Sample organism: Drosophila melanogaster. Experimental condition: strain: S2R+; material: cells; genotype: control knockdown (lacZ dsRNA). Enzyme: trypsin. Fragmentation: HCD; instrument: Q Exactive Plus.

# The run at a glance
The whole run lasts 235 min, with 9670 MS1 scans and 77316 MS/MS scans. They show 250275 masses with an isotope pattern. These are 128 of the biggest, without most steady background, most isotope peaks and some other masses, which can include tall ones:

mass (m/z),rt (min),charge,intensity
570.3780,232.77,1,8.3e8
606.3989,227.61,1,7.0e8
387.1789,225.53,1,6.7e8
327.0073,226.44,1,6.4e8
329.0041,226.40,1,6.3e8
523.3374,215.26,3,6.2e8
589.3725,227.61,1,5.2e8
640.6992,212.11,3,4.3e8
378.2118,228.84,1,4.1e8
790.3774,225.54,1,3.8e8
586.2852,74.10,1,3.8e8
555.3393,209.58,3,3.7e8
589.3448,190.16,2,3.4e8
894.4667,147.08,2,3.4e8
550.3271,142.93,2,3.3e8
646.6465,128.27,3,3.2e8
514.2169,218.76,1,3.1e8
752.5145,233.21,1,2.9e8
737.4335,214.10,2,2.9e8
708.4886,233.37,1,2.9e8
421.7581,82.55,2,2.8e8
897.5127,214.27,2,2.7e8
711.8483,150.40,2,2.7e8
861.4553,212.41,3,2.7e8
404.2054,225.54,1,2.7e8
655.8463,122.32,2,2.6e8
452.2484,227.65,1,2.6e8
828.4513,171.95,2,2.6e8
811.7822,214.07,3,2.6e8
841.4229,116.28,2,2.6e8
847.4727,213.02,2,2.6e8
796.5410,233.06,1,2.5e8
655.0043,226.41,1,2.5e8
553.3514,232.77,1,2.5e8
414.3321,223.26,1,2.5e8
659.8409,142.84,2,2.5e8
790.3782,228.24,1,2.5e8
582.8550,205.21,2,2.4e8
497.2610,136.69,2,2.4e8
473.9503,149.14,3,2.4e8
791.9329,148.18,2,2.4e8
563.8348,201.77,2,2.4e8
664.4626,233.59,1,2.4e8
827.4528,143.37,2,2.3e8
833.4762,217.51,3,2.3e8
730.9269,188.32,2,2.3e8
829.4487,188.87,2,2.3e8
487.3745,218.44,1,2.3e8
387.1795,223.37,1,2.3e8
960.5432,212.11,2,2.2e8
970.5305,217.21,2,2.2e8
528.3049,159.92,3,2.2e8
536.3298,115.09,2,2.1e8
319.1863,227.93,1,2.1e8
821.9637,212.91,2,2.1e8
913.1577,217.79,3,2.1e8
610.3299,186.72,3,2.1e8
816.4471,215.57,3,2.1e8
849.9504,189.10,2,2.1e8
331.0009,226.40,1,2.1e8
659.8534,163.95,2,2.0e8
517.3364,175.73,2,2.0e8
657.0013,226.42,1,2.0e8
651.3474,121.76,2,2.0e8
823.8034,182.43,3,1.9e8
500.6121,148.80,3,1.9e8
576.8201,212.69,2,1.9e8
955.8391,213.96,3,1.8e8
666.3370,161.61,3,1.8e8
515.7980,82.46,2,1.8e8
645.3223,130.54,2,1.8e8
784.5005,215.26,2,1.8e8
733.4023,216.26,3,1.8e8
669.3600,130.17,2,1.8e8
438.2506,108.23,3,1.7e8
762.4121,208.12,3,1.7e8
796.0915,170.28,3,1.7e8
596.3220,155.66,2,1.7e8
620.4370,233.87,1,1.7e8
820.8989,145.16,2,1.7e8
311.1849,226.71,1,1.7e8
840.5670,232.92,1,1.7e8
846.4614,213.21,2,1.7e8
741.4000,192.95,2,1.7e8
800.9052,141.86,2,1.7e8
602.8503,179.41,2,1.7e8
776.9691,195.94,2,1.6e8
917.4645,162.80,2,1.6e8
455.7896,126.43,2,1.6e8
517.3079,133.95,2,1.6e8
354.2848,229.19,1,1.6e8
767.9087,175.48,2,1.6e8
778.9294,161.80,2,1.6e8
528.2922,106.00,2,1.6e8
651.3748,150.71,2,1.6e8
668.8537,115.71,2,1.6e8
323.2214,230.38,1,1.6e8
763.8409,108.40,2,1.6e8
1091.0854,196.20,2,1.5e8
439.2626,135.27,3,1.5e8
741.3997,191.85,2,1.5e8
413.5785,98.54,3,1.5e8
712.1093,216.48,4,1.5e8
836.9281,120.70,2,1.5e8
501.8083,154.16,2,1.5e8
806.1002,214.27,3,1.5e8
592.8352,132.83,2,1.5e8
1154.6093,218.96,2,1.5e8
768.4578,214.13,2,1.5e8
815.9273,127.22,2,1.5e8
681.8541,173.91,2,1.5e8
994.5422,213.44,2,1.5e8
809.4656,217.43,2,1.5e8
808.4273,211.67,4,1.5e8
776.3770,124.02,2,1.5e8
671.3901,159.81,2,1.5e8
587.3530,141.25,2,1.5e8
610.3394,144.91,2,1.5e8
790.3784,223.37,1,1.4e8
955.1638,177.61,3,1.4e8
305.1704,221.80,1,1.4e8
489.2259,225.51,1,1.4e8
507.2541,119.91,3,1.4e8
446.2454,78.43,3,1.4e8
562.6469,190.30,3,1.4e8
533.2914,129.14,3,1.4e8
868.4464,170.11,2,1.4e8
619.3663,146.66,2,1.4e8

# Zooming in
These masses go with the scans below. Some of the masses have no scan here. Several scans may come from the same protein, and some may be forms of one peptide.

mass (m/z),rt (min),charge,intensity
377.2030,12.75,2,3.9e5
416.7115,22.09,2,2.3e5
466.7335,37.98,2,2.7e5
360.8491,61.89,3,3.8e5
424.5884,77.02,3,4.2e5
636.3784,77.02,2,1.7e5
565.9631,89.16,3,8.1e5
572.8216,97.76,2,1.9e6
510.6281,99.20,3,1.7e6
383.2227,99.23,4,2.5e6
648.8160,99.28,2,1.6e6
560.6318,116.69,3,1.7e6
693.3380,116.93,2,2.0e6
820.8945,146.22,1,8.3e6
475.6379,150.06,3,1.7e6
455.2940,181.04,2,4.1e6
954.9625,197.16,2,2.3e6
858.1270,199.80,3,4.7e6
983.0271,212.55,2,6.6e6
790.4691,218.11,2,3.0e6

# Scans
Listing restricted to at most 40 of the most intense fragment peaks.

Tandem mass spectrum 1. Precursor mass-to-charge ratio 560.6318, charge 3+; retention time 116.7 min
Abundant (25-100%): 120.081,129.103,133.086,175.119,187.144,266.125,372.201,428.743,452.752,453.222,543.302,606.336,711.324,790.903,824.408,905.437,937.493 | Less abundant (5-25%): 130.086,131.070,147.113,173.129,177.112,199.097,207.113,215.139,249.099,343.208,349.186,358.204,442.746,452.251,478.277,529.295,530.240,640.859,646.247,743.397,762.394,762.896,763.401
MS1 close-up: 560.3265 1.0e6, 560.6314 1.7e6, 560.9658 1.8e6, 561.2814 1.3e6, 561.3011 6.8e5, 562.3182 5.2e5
Annotated peaks: 175.119 y_1, 249.099 b_2-NH3, 266.125 b_2, 372.201 b_6++, 428.743 b_7++, 478.277 b_4, 606.336 b_5, 711.324 y_5, 743.397 b_6, 763.401 y_12-NH3++, 824.408 y_6, 937.493 y_7
Potential peptides:
1) HQLVQHLINYMQR (confidence 99%)

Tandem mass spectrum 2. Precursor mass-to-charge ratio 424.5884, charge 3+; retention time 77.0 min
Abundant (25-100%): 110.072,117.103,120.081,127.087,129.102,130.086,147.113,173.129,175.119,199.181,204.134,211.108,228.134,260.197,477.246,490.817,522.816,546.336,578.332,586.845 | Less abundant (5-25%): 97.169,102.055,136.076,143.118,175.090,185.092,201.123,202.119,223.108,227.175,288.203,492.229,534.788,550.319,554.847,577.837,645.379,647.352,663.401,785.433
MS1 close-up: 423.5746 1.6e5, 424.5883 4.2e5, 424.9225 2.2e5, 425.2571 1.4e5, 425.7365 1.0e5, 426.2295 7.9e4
Annotated peaks: 129.102 y_1-H2O, 130.086 y_1-NH3, 147.113 y_1, 211.108 b_2-NH3, 228.134 b_2, 260.197 y_2, 490.817 y_9-CH4SO++, 522.816 y_9++, 554.847 y_10-CH4SO++, 577.837 y_10-H2O++, 578.332 y_10-NH3++, 586.845 y_10++
Potential peptides:
1) VQSAM[Oxidation]RPLLLK (confidence 85%)

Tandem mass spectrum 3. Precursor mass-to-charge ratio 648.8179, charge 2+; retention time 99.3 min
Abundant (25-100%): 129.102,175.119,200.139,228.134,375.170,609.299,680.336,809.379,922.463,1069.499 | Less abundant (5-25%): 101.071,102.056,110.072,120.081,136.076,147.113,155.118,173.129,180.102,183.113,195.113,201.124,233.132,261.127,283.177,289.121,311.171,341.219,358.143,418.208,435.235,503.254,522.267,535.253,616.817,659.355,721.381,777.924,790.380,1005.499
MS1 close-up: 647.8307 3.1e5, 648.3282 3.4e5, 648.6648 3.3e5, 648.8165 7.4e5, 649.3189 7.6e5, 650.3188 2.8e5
Annotated peaks: 102.056 imm(E), 136.076 imm(Y), 175.119 y_1, 200.139 a_2, 228.134 b_2, 233.132 int. LM[Oxidation]-CO, 261.127 int. LM[Oxidation], 311.171 b_3-CH4SO, 358.143 b_3-NH3, 375.170 b_3, 418.208 y_3-NH3, 435.235 y_3, 503.254 y_9-CH4SO++, 522.267 y_4, 535.253 y_9++, 609.299 y_5, 616.817 precursor-CH4SO++, 680.336 y_6, 809.379 y_7, 922.463 y_8, 1005.499 y_9-CH4SO, 1069.499 y_9
Potential peptides:
1) NLM[Oxidation]IEASSPYR (confidence 99%)

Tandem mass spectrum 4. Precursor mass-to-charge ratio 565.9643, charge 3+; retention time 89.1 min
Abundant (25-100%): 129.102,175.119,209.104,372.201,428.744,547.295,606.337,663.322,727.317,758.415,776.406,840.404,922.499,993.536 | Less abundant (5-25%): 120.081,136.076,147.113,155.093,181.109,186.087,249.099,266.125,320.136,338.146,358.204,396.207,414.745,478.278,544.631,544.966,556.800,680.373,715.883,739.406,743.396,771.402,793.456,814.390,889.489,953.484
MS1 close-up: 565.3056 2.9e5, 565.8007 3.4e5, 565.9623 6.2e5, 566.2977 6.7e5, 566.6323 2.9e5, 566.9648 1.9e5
Compared with scan 1, the neutral mass is about 16.00 Da heavier. The peaks in common include that scan's b_2, b_4, b_5, b_6, b_6++, b_7++ and y_1. Shifted by that mass: that scan's y_5 to 727.317, y_6 to 840.404, y_7 to 953.484.
Annotated peaks: 136.076 imm(Y), 175.119 y_1, 249.099 b_2-NH3, 266.125 b_2, 372.201 b_6++, 428.744 b_7++, 478.278 b_4, 544.631 precursor-CH4SO+++, 544.966 precursor-CH4SO+++ M+1, 606.337 b_5, 663.322 y_5-CH4SO, 715.883 y_11++, 727.317 y_5, 743.396 b_6, 771.402 y_12-NH3++, 776.406 y_6-CH4SO, 840.404 y_6, 889.489 y_7-CH4SO, 953.484 y_7
Potential peptides:
1) HQLVQHLINYM[Oxidation]QR (confidence 99%)

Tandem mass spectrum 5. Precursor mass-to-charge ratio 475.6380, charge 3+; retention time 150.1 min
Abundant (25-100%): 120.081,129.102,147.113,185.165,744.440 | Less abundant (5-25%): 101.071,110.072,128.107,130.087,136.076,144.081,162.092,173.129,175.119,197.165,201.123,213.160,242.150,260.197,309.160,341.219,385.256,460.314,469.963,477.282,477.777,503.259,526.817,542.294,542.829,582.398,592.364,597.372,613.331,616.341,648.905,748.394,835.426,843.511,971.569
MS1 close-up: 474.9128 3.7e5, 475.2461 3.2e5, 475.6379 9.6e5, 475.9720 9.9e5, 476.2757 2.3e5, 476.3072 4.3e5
Annotated peaks: 101.071 imm(Q), 110.072 imm(H), 120.081 imm(F), 129.102 y_1-H2O, 130.087 y_1-NH3, 147.113 y_1, 173.129 int. SL-CO, 185.165 int. IV-CO, 201.123 int. SL, 213.160 int. IV, 242.150 int. LQ, 260.197 y_2, 341.219 int. VLQ, 460.314 y_4, 469.963 precursor-NH3+++, 477.282 y_8-H2O++, 477.777 y_8-NH3++, 526.817 b_9++, 542.829 y_9++, 582.398 b_5, 592.364 y_10++, 597.372 y_5, 648.905 y_11++, 744.440 y_6, 843.511 y_7, 971.569 y_8
Potential peptides:
1) KIVLQVFHSLLK (confidence 99%)

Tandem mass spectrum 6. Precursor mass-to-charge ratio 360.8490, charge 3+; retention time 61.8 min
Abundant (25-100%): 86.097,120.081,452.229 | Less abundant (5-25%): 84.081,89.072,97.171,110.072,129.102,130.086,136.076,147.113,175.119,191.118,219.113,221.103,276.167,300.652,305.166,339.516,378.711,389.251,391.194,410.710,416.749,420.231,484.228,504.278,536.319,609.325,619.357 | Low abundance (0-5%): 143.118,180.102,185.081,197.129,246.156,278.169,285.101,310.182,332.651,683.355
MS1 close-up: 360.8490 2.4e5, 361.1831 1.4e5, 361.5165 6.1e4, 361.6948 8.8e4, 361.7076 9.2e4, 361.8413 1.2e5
Annotated peaks: 86.097 imm(L/I), 110.072 imm(H), 120.081 imm(F), 175.119 y_1, 197.129 b_2-CH4SO, 276.167 y_2, 285.101 int. M[Oxidation]H, 339.516 precursor-CH4SO+++, 378.711 y_6-CH4SO++, 389.251 y_3, 410.710 y_6++, 452.229 y_7-CH4SO++, 484.228 y_7++, 536.319 y_4, 619.357 y_5-CH4SO, 683.355 y_5
Potential peptides:
1) LM[Oxidation]HM[Oxidation]FLTR (confidence 99%)

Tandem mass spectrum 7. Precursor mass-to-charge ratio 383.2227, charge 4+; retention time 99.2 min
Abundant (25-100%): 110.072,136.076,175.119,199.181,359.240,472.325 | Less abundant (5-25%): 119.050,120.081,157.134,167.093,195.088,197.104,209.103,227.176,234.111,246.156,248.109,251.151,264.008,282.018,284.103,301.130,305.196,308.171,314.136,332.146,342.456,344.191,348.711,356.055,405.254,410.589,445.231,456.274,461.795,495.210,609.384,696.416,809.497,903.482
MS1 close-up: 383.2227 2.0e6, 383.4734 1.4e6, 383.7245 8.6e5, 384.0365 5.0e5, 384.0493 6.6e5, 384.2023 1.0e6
Annotated peaks: 110.072 imm(H), 136.076 imm(Y), 167.093 int. HG-CO, 175.119 y_1, 195.088 int. HG, 199.181 int. LL-CO, 227.176 int. LL, 246.156 y_2, 248.109 b_4++, 251.151 int. HL, 301.130 b_2, 305.196 y_5++, 308.171 int. GHL, 332.146 int. HGH, 342.456 y_12++++, 348.711 y_6++, 359.240 y_3, 405.254 y_7++, 410.589 y_11+++, 445.231 int. HGHL, 456.274 y_12+++, 461.795 y_8++, 472.325 y_4, 495.210 b_4, 609.384 y_5, 696.416 y_6, 809.497 y_7, 903.482 b_8-H2O
Potential peptides:
1) YHGHLLLSHIIAR (confidence 99%)

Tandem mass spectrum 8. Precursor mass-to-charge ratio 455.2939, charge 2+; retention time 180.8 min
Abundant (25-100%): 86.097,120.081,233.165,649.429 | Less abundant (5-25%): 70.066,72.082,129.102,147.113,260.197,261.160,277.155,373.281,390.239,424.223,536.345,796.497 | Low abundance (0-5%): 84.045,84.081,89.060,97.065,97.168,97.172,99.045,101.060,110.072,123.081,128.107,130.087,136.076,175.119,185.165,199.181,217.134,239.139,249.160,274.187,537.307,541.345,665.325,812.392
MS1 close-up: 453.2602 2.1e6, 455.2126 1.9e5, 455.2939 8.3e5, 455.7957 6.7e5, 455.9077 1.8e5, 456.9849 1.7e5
Annotated peaks: 84.081 imm(K-NH3), 86.097 imm(L/I), 120.081 imm(F), 129.102 y_1-H2O, 130.087 y_1-NH3, 136.076 imm(Y), 147.113 y_1, 233.165 a_2, 249.160 int. IY-CO, 260.197 y_2, 261.160 b_2, 277.155 int. IY, 373.281 y_3, 390.239 y_6-NH3++, 424.223 int. FIY, 536.345 y_4, 537.307 b_4, 649.429 y_5, 796.497 y_6
Potential peptides:
1) LFIYLLK (confidence 98%)

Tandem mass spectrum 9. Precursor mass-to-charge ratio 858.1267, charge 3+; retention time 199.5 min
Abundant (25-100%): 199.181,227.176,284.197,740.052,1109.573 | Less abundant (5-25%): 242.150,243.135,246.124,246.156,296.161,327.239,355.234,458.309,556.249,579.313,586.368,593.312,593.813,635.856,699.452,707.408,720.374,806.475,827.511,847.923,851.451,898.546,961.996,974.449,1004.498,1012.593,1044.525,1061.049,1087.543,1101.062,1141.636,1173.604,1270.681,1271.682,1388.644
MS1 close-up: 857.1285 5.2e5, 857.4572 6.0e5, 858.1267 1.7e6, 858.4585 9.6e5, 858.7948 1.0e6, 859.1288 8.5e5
Annotated peaks: 199.181 a_2, 227.176 b_2, 242.150 int. IGA, 284.197 b_3, 296.161 int. PPT, 327.239 a_4, 355.234 b_4, 707.408 y_6, 806.475 y_7, 961.996 y_16++, 1061.049 y_18++, 1101.062 y_19-NH3++, 1109.573 y_19++, 1173.604 y_21++
Potential peptides:
1) LIGAPPTPYQEDEKNIVSVFINK (confidence 90%)

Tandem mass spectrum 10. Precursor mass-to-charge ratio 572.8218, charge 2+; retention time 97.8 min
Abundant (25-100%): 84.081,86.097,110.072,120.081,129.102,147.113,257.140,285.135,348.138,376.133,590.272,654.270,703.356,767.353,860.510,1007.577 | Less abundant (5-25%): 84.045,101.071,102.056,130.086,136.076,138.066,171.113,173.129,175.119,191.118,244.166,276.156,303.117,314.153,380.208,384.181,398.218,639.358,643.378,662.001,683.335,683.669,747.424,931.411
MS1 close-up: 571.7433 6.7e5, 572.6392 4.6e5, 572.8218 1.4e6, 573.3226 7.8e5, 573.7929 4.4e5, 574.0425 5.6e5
Annotated peaks: 84.045 imm(E-H2O), 84.081 imm(K-NH3), 86.097 imm(L/I), 102.056 imm(E), 110.072 imm(H), 120.081 imm(F), 129.102 y_1-H2O, 130.086 y_1-NH3, 147.113 y_1, 257.140 a_2, 276.156 y_2, 285.135 b_2, 380.208 b_3-H2O, 398.218 b_3, 747.424 y_7, 860.510 y_8, 1007.577 y_9
Potential peptides:
1) HFITGVTLEK (confidence 99%)

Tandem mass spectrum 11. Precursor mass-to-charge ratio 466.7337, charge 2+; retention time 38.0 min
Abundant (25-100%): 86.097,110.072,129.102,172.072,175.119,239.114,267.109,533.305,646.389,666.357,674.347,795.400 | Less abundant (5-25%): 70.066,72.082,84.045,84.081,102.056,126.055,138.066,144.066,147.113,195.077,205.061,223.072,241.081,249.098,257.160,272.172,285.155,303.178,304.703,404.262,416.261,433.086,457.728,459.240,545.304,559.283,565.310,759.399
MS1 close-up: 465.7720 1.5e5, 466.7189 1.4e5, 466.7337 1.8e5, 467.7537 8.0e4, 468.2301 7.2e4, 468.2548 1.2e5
Annotated peaks: 72.082 imm(V), 84.045 imm(E-H2O), 102.056 imm(E), 110.072 imm(H), 175.119 y_1, 239.114 a_2, 249.098 b_2-H2O, 267.109 b_2, 457.728 precursor-H2O++, 565.310 y_5, 666.357 y_6, 795.400 y_7
Potential peptides:
1) HETGVSFR (confidence 99%)
Likely co-fragmented peptide: GNILETKR (2+), giving 172.072 b_2, 285.155 b_3, 404.262 y_3, 533.305 y_4, 646.389 y_5

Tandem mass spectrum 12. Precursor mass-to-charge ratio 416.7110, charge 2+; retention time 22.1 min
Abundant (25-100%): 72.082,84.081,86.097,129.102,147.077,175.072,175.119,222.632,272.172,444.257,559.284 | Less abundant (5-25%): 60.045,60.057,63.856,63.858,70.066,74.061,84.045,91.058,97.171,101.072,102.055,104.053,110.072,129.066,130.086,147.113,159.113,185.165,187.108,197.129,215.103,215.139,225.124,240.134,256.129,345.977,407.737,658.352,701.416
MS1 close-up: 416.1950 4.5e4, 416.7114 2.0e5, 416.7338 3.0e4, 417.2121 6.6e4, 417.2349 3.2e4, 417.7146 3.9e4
Annotated peaks: 60.045 a_1, 70.066 imm(P), 72.082 imm(V), 74.061 imm(T), 147.077 a_2, 159.113 int. SV-CO, 175.072 b_2, 175.119 y_1, 187.108 int. SV, 215.103 int. VD, 222.632 y_4++, 256.129 b_3-H2O, 444.257 y_4, 559.284 y_5, 658.352 y_6
Potential peptides:
1) SSVDPTAR (confidence 98%)

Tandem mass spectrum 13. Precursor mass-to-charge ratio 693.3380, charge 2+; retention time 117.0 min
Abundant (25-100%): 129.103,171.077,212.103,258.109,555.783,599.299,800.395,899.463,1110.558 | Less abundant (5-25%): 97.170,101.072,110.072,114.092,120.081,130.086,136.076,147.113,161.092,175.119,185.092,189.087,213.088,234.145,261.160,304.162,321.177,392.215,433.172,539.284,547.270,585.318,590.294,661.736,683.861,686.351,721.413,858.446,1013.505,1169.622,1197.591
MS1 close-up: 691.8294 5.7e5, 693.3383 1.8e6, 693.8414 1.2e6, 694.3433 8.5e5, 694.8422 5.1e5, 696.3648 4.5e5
Annotated peaks: 120.081 imm(F), 129.103 y_1-H2O, 130.086 y_1-NH3, 147.113 y_1, 161.092 a_2, 171.077 b_2-H2O, 185.092 int. SP, 189.087 b_2, 212.103 int. PN, 234.145 y_2, 258.109 b_3-H2O, 321.177 y_3, 392.215 y_4, 539.284 y_5, 547.270 y_10-NH3++, 555.783 y_10++, 590.294 y_11-H2O++, 599.299 y_11++, 686.351 y_6, 800.395 y_7, 899.463 y_8, 1013.505 y_9, 1110.558 y_10, 1197.591 y_11
Potential peptides:
1) STSPNVNFFASSK (confidence 99%)

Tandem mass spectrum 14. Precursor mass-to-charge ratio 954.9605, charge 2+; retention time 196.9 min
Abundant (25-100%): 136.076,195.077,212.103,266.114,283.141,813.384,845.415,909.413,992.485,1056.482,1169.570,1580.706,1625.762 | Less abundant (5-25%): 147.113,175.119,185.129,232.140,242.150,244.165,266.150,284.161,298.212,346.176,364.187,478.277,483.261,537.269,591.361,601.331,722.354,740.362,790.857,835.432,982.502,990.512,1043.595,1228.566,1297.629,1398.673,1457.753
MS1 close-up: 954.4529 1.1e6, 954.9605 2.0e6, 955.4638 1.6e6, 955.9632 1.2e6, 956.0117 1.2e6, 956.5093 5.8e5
Annotated peaks: 136.076 imm(Y), 147.113 y_1, 242.150 int. QI, 346.176 b_3-H2O, 364.187 b_3, 537.269 y_4, 722.354 b_6-H2O, 740.362 b_6, 835.432 b_7-H2O, 845.415 y_7-CH4SO, 909.413 y_7, 982.502 b_8-H2O, 992.485 y_8-CH4SO, 1056.482 y_8, 1169.570 y_9, 1297.629 y_10, 1398.673 y_11
Potential peptides:
1) LSYFTQIFPQM[Oxidation]FNEK (confidence 99%)

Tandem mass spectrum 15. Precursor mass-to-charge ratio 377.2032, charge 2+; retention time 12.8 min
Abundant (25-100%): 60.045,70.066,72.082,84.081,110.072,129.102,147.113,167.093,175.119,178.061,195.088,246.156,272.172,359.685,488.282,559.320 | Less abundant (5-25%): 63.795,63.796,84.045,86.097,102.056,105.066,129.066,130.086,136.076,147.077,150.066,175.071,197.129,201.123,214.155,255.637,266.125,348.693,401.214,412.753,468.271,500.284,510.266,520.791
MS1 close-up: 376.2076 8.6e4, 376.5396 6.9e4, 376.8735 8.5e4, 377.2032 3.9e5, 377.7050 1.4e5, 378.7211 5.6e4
Annotated peaks: 84.045 imm(E-H2O), 86.097 imm(L/I), 102.056 imm(E), 110.072 imm(H), 167.093 a_2, 175.119 y_1, 195.088 b_2, 246.156 y_2, 266.125 b_3, 348.693 y_6++, 488.282 y_4, 559.320 y_5
Potential peptides:
1) GHALEAR (confidence 95%)

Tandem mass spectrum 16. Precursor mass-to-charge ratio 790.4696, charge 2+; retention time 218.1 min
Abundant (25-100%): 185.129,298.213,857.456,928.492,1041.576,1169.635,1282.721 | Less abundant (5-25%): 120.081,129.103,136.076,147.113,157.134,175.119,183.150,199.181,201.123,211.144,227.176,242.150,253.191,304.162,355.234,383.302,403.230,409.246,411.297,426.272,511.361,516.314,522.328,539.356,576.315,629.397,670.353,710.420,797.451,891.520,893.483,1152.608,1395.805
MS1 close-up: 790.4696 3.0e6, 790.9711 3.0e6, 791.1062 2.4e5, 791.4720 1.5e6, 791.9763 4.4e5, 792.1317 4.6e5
Annotated peaks: 157.134 a_2, 175.119 y_1, 185.129 b_2, 199.181 int. LL-CO, 227.176 int. LL, 242.150 int. LQ, 298.213 b_3, 304.162 y_2, 355.234 int. LLQ, 383.302 a_4, 403.230 y_3, 411.297 b_4, 426.272 int. ALLQ, 511.361 a_5, 516.314 y_4, 522.328 b_5-NH3, 539.356 b_5, 576.315 y_9-H2O++, 629.397 y_5, 857.456 y_6, 928.492 y_7, 1041.576 y_8, 1152.608 y_9-NH3, 1169.635 y_9, 1282.721 y_10, 1395.805 y_11
Potential peptides:
1) IALLQLAC[Nethylmaleimide]LLVER (confidence 90%)

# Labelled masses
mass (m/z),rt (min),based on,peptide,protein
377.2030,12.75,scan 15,GHALEAR,Nipped-A
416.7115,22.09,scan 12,SSVDPTAR,Nipped-A
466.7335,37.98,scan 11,HETGVSFR,Nipped-A
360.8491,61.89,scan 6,LM[Oxidation]HM[Oxidation]FLTR,Nipped-A
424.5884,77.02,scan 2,VQSAM[Oxidation]RPLLLK,Nipped-A
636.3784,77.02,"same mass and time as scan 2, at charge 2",VQSAM[Oxidation]RPLLLK,Nipped-A
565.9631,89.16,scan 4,HQLVQHLINYM[Oxidation]QR,Nipped-A
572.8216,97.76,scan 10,HFITGVTLEK,Nipped-A
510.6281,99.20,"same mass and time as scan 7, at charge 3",YHGHLLLSHIIAR,Nipped-A
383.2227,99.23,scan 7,YHGHLLLSHIIAR,Nipped-A
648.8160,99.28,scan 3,NLM[Oxidation]IEASSPYR,Nipped-A
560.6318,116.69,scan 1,HQLVQHLINYMQR,Nipped-A
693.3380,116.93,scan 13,STSPNVNFFASSK,Nipped-A
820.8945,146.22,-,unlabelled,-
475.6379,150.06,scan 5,KIVLQVFHSLLK,Nipped-A
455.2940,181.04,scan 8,LFIYLLK,Nipped-A
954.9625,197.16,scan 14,LSYFTQIFPQM[Oxidation]FNEK,Nipped-A
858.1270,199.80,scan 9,LIGAPPTPYQEDEKNIVSVFINK,Nipped-A
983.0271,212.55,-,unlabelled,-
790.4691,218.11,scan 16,IALLQLAC[Nethylmaleimide]LLVER,Nipped-A

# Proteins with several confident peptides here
- Scans 1, 2, 3, 4, 5, 6, 7, 8, 9, 10, 11, 12, 13, 14, 15 and 16: 15 peptides of Transcription-associated protein 1 (Nipped-A, Q8I8U7). These scans cover residues 1363-1372, 1375-1385, 1400-1414, 1436-1448, 1486-1496, 1528-1542, 1722-1744, 1758-1770, 1804-1824, 1830-1848, 1910-1922 and 2134-2141 of its 3790 residues.